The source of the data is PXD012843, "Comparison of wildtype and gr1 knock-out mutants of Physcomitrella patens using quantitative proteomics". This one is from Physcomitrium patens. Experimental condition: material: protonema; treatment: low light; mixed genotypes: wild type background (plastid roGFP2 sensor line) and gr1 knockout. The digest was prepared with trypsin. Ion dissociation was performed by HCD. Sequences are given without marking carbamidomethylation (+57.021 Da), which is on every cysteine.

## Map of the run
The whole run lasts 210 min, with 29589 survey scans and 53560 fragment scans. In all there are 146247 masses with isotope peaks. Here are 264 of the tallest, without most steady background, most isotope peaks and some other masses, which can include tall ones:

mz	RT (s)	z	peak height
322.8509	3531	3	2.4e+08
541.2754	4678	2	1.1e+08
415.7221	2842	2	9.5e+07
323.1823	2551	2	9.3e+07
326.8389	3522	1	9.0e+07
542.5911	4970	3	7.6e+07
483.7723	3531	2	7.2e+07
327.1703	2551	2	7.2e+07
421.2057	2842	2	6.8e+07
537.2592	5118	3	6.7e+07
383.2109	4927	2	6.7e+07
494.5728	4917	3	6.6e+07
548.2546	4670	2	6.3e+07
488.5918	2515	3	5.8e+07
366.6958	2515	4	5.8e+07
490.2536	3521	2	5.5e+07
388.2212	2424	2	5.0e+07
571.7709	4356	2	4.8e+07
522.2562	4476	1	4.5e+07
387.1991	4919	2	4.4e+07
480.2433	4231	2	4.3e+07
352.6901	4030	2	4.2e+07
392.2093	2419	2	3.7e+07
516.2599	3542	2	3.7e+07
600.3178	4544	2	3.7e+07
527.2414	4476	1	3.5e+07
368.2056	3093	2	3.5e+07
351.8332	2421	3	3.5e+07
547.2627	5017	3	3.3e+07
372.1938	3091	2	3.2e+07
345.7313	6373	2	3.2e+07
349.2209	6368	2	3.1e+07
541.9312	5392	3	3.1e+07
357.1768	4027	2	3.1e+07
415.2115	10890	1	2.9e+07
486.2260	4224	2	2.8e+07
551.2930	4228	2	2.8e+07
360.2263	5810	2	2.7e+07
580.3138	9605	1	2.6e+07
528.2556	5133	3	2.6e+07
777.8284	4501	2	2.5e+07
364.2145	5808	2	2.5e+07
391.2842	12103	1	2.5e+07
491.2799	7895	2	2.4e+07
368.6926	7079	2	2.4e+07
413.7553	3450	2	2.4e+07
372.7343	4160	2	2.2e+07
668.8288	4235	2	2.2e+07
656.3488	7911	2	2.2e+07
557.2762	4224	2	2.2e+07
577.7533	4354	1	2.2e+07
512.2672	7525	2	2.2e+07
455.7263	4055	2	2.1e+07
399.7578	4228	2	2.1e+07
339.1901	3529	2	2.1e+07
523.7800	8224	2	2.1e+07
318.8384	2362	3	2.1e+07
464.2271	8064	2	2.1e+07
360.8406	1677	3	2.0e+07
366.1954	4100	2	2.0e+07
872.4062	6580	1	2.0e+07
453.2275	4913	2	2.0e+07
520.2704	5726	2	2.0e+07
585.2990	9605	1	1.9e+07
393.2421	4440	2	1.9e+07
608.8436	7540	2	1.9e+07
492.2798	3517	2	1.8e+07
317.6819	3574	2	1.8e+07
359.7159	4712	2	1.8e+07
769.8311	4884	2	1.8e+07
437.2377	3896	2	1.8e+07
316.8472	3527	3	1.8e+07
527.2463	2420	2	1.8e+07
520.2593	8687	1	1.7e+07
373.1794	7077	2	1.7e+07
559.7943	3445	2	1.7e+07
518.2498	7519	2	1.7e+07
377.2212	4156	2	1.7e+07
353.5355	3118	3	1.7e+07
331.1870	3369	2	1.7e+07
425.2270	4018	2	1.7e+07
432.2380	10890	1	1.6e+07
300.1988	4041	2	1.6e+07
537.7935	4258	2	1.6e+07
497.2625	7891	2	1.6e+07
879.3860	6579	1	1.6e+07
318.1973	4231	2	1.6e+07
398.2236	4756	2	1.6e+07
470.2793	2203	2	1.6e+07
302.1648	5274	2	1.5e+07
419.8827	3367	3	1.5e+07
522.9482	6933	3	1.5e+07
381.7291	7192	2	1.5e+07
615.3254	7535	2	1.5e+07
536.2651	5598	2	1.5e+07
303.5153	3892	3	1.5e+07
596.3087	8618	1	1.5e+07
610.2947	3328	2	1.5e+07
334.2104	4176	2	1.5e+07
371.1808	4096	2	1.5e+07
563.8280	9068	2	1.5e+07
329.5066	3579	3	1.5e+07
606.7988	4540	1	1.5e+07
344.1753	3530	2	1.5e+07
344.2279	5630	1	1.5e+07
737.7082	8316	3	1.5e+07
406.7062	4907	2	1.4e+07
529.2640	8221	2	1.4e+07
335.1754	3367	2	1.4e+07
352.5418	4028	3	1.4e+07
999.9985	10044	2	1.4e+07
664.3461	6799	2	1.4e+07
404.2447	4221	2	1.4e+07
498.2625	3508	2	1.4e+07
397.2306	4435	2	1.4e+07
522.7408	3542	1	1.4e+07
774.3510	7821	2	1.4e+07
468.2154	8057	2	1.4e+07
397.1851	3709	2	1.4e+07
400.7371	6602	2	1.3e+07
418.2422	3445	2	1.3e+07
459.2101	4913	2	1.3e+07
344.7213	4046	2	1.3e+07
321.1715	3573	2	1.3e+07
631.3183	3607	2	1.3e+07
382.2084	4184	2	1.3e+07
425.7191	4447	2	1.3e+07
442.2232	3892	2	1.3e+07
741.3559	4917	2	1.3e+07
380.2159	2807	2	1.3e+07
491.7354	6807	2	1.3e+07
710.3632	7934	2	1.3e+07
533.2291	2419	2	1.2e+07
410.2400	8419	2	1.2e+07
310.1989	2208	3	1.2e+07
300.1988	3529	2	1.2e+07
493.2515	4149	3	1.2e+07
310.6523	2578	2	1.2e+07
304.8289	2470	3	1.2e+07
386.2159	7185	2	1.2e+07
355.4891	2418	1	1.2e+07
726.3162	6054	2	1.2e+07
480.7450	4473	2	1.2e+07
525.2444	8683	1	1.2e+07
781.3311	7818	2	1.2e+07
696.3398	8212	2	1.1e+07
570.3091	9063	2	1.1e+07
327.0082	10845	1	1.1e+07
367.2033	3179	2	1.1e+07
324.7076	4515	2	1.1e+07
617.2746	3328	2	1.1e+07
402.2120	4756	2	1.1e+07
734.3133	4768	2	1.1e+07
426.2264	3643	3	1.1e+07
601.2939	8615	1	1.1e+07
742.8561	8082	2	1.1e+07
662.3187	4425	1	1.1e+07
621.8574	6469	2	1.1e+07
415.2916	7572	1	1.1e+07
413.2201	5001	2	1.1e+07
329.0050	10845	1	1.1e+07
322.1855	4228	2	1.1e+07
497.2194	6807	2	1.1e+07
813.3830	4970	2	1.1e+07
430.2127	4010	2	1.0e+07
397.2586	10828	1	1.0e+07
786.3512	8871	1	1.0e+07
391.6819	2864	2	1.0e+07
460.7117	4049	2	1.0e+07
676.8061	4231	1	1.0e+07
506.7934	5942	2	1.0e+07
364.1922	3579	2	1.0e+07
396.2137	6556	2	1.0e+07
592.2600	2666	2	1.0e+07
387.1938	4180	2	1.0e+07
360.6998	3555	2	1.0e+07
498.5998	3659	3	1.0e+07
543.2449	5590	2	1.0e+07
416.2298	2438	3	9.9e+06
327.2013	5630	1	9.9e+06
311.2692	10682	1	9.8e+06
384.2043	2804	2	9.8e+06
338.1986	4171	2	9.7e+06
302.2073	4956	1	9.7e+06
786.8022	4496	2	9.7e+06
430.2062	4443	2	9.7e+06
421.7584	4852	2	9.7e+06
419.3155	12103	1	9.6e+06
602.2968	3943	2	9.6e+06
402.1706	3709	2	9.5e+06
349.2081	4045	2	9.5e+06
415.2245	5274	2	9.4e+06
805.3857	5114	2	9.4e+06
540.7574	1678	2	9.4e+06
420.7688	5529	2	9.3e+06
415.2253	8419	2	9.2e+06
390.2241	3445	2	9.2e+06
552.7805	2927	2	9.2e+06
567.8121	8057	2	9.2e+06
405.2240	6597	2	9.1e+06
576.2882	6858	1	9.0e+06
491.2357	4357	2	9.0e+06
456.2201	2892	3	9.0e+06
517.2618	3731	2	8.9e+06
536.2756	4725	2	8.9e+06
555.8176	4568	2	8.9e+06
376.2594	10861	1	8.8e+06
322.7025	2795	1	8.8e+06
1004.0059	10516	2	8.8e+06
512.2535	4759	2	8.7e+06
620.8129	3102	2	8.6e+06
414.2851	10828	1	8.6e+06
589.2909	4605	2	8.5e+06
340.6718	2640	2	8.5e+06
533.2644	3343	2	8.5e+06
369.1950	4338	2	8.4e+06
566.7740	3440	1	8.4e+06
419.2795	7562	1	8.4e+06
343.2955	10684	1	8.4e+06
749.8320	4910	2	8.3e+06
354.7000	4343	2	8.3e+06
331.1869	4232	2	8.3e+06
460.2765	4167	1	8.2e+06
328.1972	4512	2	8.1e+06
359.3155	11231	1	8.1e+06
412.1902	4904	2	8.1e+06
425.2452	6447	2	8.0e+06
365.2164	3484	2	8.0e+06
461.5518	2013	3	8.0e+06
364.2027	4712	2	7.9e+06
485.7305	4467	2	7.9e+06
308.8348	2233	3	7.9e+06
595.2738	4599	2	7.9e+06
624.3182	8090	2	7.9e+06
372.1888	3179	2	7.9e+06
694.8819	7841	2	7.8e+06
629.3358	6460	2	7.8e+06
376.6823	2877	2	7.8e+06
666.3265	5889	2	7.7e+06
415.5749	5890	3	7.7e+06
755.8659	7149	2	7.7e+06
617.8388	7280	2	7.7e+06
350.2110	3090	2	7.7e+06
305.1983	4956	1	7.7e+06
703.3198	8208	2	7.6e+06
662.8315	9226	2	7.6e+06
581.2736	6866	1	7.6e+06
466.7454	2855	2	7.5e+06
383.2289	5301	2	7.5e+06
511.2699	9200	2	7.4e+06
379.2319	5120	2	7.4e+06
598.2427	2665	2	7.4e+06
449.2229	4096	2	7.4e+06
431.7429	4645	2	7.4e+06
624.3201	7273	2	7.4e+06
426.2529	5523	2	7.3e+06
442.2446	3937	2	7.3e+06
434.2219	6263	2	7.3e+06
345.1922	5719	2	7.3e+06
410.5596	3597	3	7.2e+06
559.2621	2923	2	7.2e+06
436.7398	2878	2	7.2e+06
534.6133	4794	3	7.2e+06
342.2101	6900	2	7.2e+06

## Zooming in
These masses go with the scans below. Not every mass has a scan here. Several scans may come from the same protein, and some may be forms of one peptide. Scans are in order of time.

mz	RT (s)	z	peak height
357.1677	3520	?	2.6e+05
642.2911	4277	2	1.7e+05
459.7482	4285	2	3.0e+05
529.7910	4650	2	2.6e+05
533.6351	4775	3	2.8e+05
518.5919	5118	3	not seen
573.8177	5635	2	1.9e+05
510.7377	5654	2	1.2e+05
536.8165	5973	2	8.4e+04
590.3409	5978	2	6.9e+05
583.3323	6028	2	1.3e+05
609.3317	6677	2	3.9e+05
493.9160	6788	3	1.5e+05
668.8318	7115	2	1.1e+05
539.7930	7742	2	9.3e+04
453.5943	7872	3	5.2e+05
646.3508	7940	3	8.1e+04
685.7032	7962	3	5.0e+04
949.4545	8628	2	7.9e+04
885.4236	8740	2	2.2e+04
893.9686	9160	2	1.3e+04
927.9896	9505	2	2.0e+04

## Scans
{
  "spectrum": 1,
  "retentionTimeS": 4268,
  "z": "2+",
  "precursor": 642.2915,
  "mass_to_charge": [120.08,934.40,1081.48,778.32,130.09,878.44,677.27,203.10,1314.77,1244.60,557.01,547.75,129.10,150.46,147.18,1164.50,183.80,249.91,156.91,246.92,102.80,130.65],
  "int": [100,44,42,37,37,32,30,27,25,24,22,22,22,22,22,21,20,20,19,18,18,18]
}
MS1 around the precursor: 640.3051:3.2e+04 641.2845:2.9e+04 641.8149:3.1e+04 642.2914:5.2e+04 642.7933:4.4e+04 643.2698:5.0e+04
Match: TTFGVTDDDANK
Match confidence: 0.90
Protein: Armadillo-like repeats domain-containing protein (LOC112280519, A0A2K1KX51)
Fragment assignments:
mz,ion
120.08,F immonium
129.10,y1-H2O
130.09,y1-NH3
203.10,b2
677.27,y6
778.32,y7
934.40,y9
1081.48,y10

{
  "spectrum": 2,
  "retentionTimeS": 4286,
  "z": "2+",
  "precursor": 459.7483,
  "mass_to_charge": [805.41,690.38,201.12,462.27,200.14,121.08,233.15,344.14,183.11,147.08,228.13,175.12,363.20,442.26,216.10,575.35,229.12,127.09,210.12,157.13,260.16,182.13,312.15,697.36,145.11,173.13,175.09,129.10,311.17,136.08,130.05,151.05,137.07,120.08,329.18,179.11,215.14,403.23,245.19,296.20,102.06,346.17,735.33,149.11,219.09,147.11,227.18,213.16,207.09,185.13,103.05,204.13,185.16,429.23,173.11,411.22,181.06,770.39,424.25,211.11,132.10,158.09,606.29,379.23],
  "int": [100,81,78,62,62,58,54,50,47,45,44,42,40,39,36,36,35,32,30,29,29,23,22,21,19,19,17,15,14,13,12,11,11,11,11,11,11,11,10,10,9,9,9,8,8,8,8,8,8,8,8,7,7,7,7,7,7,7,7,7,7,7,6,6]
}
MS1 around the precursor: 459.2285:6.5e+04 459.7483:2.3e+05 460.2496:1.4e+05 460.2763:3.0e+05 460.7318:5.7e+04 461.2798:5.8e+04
Match: IDDIVSTR
Match confidence: 0.99
Protein: T-complex protein 1 subunit delta (LOC112275283, A9T431)
Fragment assignments:
mz,ion
158.09,y1-NH3
175.12,y1
201.12,a2
211.11,b2-H2O
229.12,b2
344.14,b3
346.17,y3-NH3
363.20,y3
462.27,y4
575.35,y5
690.38,y6
805.41,y7

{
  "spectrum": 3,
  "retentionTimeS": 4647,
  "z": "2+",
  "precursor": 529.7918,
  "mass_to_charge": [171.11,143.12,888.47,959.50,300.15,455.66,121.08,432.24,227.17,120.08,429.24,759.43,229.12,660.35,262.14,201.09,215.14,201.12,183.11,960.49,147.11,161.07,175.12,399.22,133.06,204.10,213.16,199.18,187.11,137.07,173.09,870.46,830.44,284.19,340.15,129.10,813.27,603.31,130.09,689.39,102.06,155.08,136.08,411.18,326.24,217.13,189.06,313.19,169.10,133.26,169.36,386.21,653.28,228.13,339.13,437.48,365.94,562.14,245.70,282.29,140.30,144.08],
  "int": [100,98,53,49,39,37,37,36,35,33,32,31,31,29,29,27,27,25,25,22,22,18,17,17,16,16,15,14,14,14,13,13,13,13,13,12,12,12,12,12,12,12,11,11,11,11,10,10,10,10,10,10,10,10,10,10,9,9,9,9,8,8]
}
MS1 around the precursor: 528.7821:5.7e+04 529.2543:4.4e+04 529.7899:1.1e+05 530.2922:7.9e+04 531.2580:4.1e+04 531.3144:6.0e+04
Match: VAEVEVAVDK
Match confidence: 0.99
Protein: Armadillo-like repeats domain-containing protein (LOC112280519, A0A2K1KX51)
Fragment assignments:
mz,ion
102.06,E immonium
129.10,y1-H2O
130.09,y1-NH3
143.12,a2
147.11,y1
171.11,b2
173.09,internal AE-CO
201.09,internal AE
201.12,internal EV-CO
229.12,internal EV
262.14,y2
300.15,b3
399.22,b4
432.24,y4
660.35,y6
759.43,y7
870.46,y8-H2O
888.47,y8
959.50,y9

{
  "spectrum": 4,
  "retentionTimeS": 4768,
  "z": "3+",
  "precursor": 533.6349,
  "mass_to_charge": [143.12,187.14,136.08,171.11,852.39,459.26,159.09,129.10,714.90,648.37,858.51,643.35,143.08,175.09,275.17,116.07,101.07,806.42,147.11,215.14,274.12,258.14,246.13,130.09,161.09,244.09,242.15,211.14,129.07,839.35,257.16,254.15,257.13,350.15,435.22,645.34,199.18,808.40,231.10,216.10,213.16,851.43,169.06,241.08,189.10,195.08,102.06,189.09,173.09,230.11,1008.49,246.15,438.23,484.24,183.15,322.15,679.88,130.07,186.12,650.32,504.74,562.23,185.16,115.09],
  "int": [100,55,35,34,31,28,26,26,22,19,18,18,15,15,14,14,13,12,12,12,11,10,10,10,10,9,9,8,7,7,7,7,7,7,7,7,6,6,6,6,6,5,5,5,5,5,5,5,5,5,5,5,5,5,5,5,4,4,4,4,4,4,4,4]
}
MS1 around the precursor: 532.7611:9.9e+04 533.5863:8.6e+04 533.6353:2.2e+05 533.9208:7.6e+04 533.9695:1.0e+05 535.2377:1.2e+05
Match: AVAANEGKPLPLYQK
Match confidence: 0.99
Protein: Uncharacterized protein (LOC112281501, A9TQC3)
Fragment assignments:
mz,ion
101.07,Q immonium
102.06,E immonium
129.10,y1-H2O
130.09,y1-NH3
136.08,Y immonium
143.12,a2
147.11,y1
171.11,b2
242.15,b3
257.13,internal AAN
257.16,y2-H2O
258.14,y2-NH3
275.17,y2
438.23,y3
648.37,y5
714.90,y13²⁺
858.51,y7

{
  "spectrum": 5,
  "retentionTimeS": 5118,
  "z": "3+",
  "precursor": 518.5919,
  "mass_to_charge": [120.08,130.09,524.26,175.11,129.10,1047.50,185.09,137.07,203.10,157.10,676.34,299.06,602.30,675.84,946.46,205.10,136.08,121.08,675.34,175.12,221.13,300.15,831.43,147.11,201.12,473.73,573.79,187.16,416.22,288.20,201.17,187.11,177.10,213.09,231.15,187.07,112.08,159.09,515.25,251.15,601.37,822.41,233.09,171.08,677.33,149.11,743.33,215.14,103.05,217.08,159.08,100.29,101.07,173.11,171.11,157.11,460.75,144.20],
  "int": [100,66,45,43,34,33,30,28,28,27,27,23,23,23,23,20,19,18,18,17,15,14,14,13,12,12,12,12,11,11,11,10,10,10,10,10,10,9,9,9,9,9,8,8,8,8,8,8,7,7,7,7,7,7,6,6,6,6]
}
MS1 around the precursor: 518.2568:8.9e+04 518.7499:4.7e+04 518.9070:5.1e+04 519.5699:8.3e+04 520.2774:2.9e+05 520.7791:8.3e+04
Match: TTFGVTDDDANKIR via the M+1 peak
Match confidence: 0.99
Protein: Armadillo-like repeats domain-containing protein (LOC112280519, A0A2K1KX51)
Fragment assignments:
mz,ion
120.08,F immonium
129.10,internal GV-CO
157.10,internal GV
157.11,y1-H2O
159.08,internal DA-CO
175.11,a2
175.12,y1
177.10,internal FG-CO
185.09,b2-H2O
187.07,internal DA
201.12,internal VT
203.10,b2
205.10,internal FG
217.08,internal TD
288.20,y2
416.22,y7²⁺
473.73,y8²⁺
515.25,y9-H2O²⁺
524.26,y9²⁺
573.79,y10²⁺
601.37,y5
602.30,y11²⁺
675.84,y12²⁺
676.34,y12²⁺ 13C
831.43,y7
946.46,y8
1047.50,y9

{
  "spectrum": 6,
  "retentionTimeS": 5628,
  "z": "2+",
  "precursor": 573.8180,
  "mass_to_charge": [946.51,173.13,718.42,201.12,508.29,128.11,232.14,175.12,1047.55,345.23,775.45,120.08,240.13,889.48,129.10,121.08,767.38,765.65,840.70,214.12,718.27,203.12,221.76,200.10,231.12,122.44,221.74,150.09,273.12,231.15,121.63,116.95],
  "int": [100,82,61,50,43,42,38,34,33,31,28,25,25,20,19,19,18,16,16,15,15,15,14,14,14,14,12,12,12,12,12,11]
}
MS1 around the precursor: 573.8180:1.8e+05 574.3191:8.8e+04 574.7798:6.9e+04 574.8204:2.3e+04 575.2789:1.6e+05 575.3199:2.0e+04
Match: VTGNGPIYLGR
Match confidence: 0.65
Alternatives: VTGNGPIYIGR, 0.35
I/L variants: identical fragment masses.
Protein: Pectinesterase (LOC112277451, A0A2K1IDC6)
Fragment assignments, assuming the first:
mz,ion
173.13,a2
175.12,y1
201.12,b2
232.14,y2
240.13,b3-H2O
273.12,internal TGN
345.23,y3
508.29,y4
718.42,y6
775.45,y7
889.48,y8
946.51,y9
1047.55,y10

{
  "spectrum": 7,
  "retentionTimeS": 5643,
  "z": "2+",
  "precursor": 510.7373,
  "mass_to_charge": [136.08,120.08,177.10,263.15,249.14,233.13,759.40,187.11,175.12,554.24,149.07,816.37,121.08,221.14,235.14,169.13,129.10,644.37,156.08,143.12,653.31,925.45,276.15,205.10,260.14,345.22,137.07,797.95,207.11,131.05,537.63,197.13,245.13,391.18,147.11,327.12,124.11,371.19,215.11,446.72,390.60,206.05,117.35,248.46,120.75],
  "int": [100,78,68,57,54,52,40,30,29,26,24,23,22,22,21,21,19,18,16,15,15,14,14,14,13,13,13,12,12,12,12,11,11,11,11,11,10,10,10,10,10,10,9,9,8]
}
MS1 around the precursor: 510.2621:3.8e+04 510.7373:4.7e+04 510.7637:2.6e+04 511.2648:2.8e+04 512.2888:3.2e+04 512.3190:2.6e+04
Match: GFYVYDEK
Match confidence: 0.99
Protein: Uncharacterized protein (LOC112284966, A0A2K1KBG9)
Fragment assignments:
mz,ion
120.08,F immonium
129.10,y1-H2O
136.08,Y immonium
147.11,y1
177.10,a2
205.10,b2
276.15,y2
391.18,y3
554.24,y4
653.31,y5
816.37,y6

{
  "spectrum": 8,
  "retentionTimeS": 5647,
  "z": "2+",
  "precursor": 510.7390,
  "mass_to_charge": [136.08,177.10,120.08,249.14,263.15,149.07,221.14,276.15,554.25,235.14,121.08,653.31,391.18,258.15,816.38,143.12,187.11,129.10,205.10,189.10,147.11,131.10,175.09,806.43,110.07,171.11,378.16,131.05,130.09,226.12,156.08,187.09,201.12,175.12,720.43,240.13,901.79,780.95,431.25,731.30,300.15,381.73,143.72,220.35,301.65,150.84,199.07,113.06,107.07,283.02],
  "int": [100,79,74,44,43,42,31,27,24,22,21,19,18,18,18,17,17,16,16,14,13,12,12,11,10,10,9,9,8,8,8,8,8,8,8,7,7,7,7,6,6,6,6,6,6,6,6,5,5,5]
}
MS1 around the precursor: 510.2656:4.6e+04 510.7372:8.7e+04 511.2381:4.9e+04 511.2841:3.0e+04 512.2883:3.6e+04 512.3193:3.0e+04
Same precursor as scan 7 and at about the same time. Shared peaks include scan 7's b2, y1, y2, y3, y4, y5 and y6.
Match: GFYVYDEK
Match confidence: 0.99
Protein: Uncharacterized protein (LOC112284966, A0A2K1KBG9)
Fragment assignments:
mz,ion
120.08,F immonium
129.10,y1-H2O
130.09,y1-NH3
136.08,Y immonium
147.11,y1
177.10,a2
187.09,b2-H2O
205.10,b2
258.15,y2-H2O
276.15,y2
391.18,y3
554.25,y4
653.31,y5
816.38,y6

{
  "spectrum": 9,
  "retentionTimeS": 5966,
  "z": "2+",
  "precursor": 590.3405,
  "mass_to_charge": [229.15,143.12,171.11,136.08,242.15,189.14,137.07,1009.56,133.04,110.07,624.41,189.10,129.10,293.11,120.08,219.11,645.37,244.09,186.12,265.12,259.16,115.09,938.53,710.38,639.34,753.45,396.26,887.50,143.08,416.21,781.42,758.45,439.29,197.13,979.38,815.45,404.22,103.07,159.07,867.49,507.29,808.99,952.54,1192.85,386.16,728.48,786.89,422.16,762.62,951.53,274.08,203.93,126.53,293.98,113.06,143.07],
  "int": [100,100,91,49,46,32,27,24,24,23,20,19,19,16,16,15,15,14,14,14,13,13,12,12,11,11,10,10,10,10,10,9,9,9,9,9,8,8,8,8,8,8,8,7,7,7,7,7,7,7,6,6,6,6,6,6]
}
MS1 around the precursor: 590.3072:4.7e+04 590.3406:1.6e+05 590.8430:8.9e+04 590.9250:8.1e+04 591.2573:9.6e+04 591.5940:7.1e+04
Compared with scan 4, this peptide measures about 419.22 Da lighter. Shared peaks include scan 4's b2 and b3. Moved by the same mass: scan 4's y5 to 229.15 (y2 here), y7 to 439.29 (y4 here).
Match: AVAANEGKPLPL
Match confidence: 0.99
Protein: Uncharacterized protein (LOC112281501, A9TQC3)
Fragment assignments:
mz,ion
115.09,internal AA-CO
143.08,internal AA
143.12,a2
171.11,b2
186.12,internal GK
229.15,y2
242.15,b3
244.09,internal NE
396.26,internal GKPL
439.29,y4
624.41,y6
753.45,y7
867.49,y8
938.53,y9
951.53,b10
952.54,b10 13C
1009.56,y10

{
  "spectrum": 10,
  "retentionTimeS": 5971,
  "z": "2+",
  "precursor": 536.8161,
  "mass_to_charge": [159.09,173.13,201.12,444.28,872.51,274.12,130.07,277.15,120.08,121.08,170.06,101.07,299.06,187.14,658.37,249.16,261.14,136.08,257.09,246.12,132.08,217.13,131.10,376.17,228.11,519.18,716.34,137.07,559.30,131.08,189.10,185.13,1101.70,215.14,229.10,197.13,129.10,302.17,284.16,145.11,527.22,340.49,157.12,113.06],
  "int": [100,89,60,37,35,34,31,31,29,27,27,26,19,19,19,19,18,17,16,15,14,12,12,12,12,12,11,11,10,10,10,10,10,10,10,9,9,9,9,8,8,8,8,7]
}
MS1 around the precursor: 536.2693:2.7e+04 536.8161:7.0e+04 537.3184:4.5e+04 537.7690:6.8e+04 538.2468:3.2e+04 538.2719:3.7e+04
Match: TVTIVDPVTK
Match confidence: 0.99
Protein: DUF3727 domain-containing protein (LOC112279266, A0A2K1KWW9)
Fragment assignments:
mz,ion
173.13,a2
201.12,b2
284.16,b3-H2O
302.17,b3
444.28,y4
559.30,y5
658.37,y6
872.51,y8

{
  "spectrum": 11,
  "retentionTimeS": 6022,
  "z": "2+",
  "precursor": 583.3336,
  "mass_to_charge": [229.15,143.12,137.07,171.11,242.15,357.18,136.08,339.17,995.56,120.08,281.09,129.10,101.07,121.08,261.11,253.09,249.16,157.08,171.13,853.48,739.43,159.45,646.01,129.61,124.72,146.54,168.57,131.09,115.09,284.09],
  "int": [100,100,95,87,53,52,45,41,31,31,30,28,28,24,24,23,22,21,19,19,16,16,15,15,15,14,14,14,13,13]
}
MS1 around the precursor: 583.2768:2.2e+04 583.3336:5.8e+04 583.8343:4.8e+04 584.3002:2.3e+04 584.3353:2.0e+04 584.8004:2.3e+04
Match: AVAANDGKPLPL
Match confidence: 0.90
Protein: a variant or close relative of Uncharacterized protein (LOC112281501, A9TQC3)
Fragment assignments:
mz,ion
143.12,a2
171.11,b2
229.15,y2
242.15,b3
739.43,y7
853.48,y8
995.56,y10

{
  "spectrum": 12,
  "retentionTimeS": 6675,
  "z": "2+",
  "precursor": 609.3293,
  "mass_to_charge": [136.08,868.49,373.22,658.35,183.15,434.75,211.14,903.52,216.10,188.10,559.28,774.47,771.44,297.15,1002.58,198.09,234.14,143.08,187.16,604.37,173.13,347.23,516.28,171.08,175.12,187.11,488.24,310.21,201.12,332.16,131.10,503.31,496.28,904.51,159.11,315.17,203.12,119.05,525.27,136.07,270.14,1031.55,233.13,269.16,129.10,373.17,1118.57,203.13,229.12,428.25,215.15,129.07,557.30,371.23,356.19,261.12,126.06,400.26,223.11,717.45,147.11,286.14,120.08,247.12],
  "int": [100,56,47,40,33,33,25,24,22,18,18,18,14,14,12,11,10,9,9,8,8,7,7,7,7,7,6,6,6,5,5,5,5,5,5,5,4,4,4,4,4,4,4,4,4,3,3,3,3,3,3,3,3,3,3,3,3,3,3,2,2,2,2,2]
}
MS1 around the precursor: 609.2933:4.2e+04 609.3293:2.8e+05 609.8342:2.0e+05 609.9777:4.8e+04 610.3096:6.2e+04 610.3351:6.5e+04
Match: VSYPIVADPTR
Match confidence: 0.99
Protein: Peroxiredoxin (LOC112287677, A9RWK3)
Fragment assignments:
mz,ion
136.08,Y immonium
159.11,a2
175.12,y1
183.15,internal PI-CO
187.11,b2
211.14,internal PI
233.13,internal YP-CO
261.12,internal YP
286.14,internal VAD
310.21,internal PIV
332.16,b3-H2O
356.19,y3-NH3
373.22,y3
434.75,y8²⁺
488.24,y4
496.28,internal PIVAD
516.28,y9²⁺
559.28,y5
658.35,y6
771.44,y7
868.49,y8
1031.55,y9
1118.57,y10
Probable co-eluting peptide: NTVEGITGVISK (2+), giving y1 147.11, b2 216.10, y2 234.14, b3 315.17, y3 347.23, y6 604.37, y8 774.47, y9 903.52, y10 1002.58

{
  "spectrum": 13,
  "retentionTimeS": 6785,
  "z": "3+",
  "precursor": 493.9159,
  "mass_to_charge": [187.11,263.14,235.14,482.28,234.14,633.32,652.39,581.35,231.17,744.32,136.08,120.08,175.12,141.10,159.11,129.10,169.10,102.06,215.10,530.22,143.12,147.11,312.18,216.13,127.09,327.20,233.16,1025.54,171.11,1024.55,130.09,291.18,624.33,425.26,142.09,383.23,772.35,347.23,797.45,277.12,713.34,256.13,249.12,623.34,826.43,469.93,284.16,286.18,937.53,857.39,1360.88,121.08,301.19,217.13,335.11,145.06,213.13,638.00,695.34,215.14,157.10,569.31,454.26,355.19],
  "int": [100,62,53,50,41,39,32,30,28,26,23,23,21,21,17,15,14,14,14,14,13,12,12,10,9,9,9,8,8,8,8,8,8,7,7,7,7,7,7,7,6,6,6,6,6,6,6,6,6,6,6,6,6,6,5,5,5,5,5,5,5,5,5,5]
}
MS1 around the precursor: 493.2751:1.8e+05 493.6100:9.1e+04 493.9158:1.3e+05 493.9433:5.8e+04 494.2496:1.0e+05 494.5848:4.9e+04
Match: DVEREDIEFISK
Match confidence: 0.99
Protein: T-complex protein 1 subunit delta (LOC112275283, A9T431)
Fragment assignments:
mz,ion
102.06,E immonium
120.08,F immonium
129.10,y1-H2O
130.09,y1-NH3
147.11,y1
187.11,a2
215.10,b2
216.13,y2-H2O
234.14,y2
347.23,y3
530.22,internal ERED
623.34,y5
633.32,y10²⁺
744.32,b6
857.39,b7

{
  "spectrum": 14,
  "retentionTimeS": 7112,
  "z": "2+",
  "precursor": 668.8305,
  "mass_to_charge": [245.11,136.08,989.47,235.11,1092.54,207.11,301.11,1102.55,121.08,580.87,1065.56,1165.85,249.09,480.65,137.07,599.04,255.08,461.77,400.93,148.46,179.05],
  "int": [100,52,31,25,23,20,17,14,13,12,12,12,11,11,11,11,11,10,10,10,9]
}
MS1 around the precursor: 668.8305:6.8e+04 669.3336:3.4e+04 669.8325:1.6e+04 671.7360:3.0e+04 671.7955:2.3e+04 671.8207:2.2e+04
Match: YALNERPFTPE
Match confidence: 0.80
Protein: Armadillo-like repeats domain-containing protein (LOC112280519, A0A2K1KX51), if the peptide is right
Fragment assignments:
mz,ion
136.08,Y immonium
207.11,a2
235.11,b2
245.11,y2
989.47,y8
1092.54,b9
1102.55,y9

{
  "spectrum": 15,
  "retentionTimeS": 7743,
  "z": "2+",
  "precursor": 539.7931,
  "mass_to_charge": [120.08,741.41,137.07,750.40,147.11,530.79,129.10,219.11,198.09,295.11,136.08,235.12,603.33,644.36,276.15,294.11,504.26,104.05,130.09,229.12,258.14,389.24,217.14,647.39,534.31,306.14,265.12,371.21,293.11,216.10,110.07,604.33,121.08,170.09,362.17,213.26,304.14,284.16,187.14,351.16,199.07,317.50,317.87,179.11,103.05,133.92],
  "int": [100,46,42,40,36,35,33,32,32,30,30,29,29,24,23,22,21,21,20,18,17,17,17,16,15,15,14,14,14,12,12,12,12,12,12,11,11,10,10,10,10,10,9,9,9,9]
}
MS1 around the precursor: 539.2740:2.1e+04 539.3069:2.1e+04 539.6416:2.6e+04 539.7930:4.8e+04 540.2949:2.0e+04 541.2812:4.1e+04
Match: QSIFVDLEK
Match confidence: 0.99
Protein: Uncharacterized protein (LOC112284966, A0A2K1KBG9)
Fragment assignments:
mz,ion
120.08,F immonium
129.10,y1-H2O
130.09,y1-NH3
147.11,y1
198.09,b2-H2O
199.07,b2-NH3
216.10,b2
229.12,internal DL
258.14,y2-H2O
276.15,y2
362.17,internal FVD
389.24,y3
504.26,y4
530.79,parent-H2O²⁺
603.33,y5
750.40,y6

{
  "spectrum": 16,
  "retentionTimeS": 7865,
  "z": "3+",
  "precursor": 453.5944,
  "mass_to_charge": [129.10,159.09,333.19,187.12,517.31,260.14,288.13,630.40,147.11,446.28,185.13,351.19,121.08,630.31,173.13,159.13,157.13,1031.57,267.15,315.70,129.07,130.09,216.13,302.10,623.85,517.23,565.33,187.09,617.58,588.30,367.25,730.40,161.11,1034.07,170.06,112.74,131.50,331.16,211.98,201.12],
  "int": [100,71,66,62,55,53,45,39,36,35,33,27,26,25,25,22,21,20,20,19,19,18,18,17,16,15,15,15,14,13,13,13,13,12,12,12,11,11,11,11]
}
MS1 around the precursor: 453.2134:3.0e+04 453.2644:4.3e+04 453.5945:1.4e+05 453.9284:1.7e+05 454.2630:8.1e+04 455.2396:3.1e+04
Match: ISKDEGVLALWK
Match confidence: 0.99
Protein: Uncharacterized protein (LOC112281501, A9TQC3)
Fragment assignments:
mz,ion
129.10,y1-H2O
130.09,y1-NH3
147.11,y1
159.09,W immonium
173.13,a2
201.12,b2
302.10,internal DEG
315.70,y5²⁺
333.19,y2
446.28,y3
517.31,y4
630.31,b6
630.40,y5

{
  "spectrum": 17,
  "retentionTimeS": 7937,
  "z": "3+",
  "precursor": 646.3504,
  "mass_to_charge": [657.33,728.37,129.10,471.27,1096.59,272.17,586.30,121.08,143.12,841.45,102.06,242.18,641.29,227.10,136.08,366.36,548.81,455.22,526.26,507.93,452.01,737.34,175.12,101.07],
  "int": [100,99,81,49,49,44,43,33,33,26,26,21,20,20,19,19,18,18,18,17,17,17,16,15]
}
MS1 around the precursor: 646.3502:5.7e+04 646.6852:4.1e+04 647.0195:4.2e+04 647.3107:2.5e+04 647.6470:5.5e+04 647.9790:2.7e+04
Match: LKPEEVASLELAADQAPR
Match confidence: 0.90
Protein: NADP-dependent oxidoreductase domain-containing protein (LOC112279415, A0A2K1L6V3)
Fragment assignments:
mz,ion
101.07,Q immonium
102.06,E immonium
175.12,y1
227.10,internal PE
242.18,b2
272.17,y2
455.22,internal PEEV
471.27,y4
548.81,b10²⁺
586.30,y5
657.33,y6
728.37,y7
841.45,y8
1096.59,b10

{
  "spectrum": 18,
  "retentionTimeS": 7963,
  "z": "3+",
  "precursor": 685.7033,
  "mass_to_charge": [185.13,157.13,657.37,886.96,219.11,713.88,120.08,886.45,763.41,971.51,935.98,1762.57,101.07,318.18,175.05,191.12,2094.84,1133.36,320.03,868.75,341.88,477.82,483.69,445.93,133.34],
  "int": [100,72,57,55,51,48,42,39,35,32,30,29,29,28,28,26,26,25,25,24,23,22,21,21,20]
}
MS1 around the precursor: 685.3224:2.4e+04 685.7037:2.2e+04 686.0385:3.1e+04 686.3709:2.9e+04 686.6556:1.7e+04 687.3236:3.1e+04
Match: IAVDMVNEGLIDKPTAVNR
Match confidence: 0.90
Protein: pyruvate, phosphate dikinase (LOC112282274, A0A2K1KKP9)
Fragment assignments:
mz,ion
157.13,a2
185.13,b2
657.37,y6
713.88,y13²⁺
763.41,y14²⁺
886.45,y16²⁺
886.96,y16²⁺ 13C
935.98,y17²⁺
971.51,y18²⁺

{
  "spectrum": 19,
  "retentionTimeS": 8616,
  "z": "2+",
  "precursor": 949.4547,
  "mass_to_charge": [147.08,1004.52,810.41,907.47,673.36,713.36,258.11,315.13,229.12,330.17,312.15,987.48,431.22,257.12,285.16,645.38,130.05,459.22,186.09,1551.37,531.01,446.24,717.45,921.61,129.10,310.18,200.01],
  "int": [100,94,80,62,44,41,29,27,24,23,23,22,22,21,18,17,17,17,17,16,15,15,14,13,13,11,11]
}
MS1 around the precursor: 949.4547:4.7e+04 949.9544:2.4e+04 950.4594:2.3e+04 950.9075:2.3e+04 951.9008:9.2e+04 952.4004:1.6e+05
Match: DLTFENSSPPPPGGAVGQQ
Match confidence: 0.90
Protein: Pectinesterase (LOC112277451, A0A2K1IDC6)
Fragment assignments:
mz,ion
130.05,y1-NH3
147.08,y1
186.09,internal GQ
229.12,b2
257.12,y2-H2O
258.11,y2-NH3
285.16,internal VGQ
312.15,b3-H2O
315.13,y3-NH3
330.17,b3
431.22,y4
459.22,b4-H2O
713.36,y8
810.41,y9
907.47,y10
987.48,y11-NH3
1004.52,y11

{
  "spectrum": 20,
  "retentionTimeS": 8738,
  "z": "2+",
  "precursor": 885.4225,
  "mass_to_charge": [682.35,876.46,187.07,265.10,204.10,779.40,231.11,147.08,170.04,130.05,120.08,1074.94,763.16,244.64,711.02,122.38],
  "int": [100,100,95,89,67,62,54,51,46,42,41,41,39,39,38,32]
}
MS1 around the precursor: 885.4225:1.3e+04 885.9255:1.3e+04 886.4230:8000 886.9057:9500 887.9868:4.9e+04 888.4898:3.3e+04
Relative to scan 19, this peptide measures about 128.06 Da lighter. Shared peaks include that scan's y1. Moved by the same mass: scan 19's y9 to 682.35 (y8 here), y10 to 779.40 (y9 here), y11 to 876.46 (y10 here).
Match: DLTFENSSPPPPGGAVGQ
Match confidence: 0.90
Protein: Pectinesterase (LOC112277451, A0A2K1IDC6)
Fragment assignments:
mz,ion
120.08,F immonium
130.05,y1-NH3
147.08,y1
187.07,y2-NH3
204.10,y2
682.35,y8
779.40,y9
876.46,y10

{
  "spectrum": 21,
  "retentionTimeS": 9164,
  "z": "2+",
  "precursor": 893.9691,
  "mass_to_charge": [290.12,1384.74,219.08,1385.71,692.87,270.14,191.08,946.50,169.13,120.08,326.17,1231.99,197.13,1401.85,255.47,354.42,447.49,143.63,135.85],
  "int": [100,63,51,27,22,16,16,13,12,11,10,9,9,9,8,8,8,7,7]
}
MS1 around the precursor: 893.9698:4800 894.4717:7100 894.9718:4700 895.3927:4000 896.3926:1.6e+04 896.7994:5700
Match: SMAIPVELTDQDQLVK
Match confidence: 0.90
Protein: T-complex protein 1 subunit delta (LOC112275283, A9T431)
Fragment assignments:
mz,ion
169.13,internal PV-CO
191.08,a2
197.13,internal PV
219.08,b2
290.12,b3
326.17,internal PVE
692.87,y12²⁺
1384.74,y12

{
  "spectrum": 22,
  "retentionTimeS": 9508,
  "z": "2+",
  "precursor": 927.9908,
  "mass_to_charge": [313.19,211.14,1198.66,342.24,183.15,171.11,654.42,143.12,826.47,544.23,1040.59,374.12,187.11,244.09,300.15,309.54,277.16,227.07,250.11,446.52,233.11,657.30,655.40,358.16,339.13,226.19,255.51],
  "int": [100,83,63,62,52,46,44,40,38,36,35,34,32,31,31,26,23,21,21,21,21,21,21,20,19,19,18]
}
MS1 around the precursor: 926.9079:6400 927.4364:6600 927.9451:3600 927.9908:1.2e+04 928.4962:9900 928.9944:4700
Match: AVEEDISATLGDPSKPLL
Match confidence: 0.90
Protein: pyruvate, phosphate dikinase (LOC112282274, A0A2K1KKP9)
Fragment assignments:
mz,ion
143.12,a2
171.11,b2
183.15,internal PL-CO
211.14,internal PL
300.15,b3
313.19,internal PSK
342.24,y3
358.16,internal VEE
374.12,internal EED
544.23,b5
654.42,y6
657.30,b6
826.47,y8
1040.59,y10
1198.66,y12

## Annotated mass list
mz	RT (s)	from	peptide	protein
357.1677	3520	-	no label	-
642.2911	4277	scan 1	TTFGVTDDDANK	Armadillo-like repeats domain-containing protein (A0A2K1KX51)
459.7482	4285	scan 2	IDDIVSTR	T-complex protein 1 subunit delta (A9T431)
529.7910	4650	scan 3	VAEVEVAVDK	Armadillo-like repeats domain-containing protein (A0A2K1KX51)
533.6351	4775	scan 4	AVAANEGKPLPLYQK	Uncharacterized protein (A9TQC3)
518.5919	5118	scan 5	TTFGVTDDDANKIR via the M+1 peak	Armadillo-like repeats domain-containing protein (A0A2K1KX51)
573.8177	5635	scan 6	VTGNGPIYLGR (I or L uncertain)	Pectinesterase (A0A2K1IDC6)
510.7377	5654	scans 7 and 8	GFYVYDEK	Uncharacterized protein (A0A2K1KBG9)
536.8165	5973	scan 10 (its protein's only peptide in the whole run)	TVTIVDPVTK	DUF3727 domain-containing protein (A0A2K1KWW9) (rests on one peptide)
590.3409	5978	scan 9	AVAANEGKPLPL	Uncharacterized protein (A9TQC3)
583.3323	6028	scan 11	AVAANDGKPLPL	a variant or close relative of Uncharacterized protein (A9TQC3)
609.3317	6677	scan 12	VSYPIVADPTR	Peroxiredoxin (A9RWK3)
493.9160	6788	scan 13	DVEREDIEFISK	T-complex protein 1 subunit delta (A9T431)
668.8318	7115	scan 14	YALNERPFTPE (uncertain)	Armadillo-like repeats domain-containing protein (A0A2K1KX51), if the peptide is right
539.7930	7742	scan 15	QSIFVDLEK	Uncharacterized protein (A0A2K1KBG9)
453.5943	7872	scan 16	ISKDEGVLALWK	Uncharacterized protein (A9TQC3)
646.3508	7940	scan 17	LKPEEVASLELAADQAPR	NADP-dependent oxidoreductase domain-containing protein (A0A2K1L6V3)
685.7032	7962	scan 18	IAVDMVNEGLIDKPTAVNR	pyruvate, phosphate dikinase (A0A2K1KKP9)
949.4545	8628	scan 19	DLTFENSSPPPPGGAVGQQ	Pectinesterase (A0A2K1IDC6)
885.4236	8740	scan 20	DLTFENSSPPPPGGAVGQ	Pectinesterase (A0A2K1IDC6)
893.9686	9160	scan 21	SMAIPVELTDQDQLVK	T-complex protein 1 subunit delta (A9T431)
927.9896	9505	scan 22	AVEEDISATLGDPSKPLL	pyruvate, phosphate dikinase (A0A2K1KKP9)

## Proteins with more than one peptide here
- Scans 1, 3 and 5: 3 peptides of Armadillo-like repeats domain-containing protein (LOC112280519, A0A2K1KX51). These scans cover residues 112-121 and 347-360 of its 398 residues. Scan 14 may belong here too.
- Scans 2, 13 and 21: 3 peptides of T-complex protein 1 subunit delta (LOC112275283, A9T431). These scans cover residues 139-154, 318-329 and 522-529 of its 529 residues.
- Scans 4, 9, 11 and 16: 4 peptides of Uncharacterized protein (LOC112281501, A9TQC3) or of its close relatives.
- Scans 6, 19 and 20: 3 peptides of Pectinesterase (LOC112277451, A0A2K1IDC6). These scans cover residues 173-191 and 282-292 of its 375 residues.
- Scans 7, 8 and 15: 2 peptides of Uncharacterized protein (LOC112284966, A0A2K1KBG9). These scans cover residues 402-410 and 579-586 of its 720 residues.
- Scans 18 and 22: 2 peptides of pyruvate, phosphate dikinase (LOC112282274, A0A2K1KKP9). These scans cover residues 170-187 and 446-464 of its 972 residues.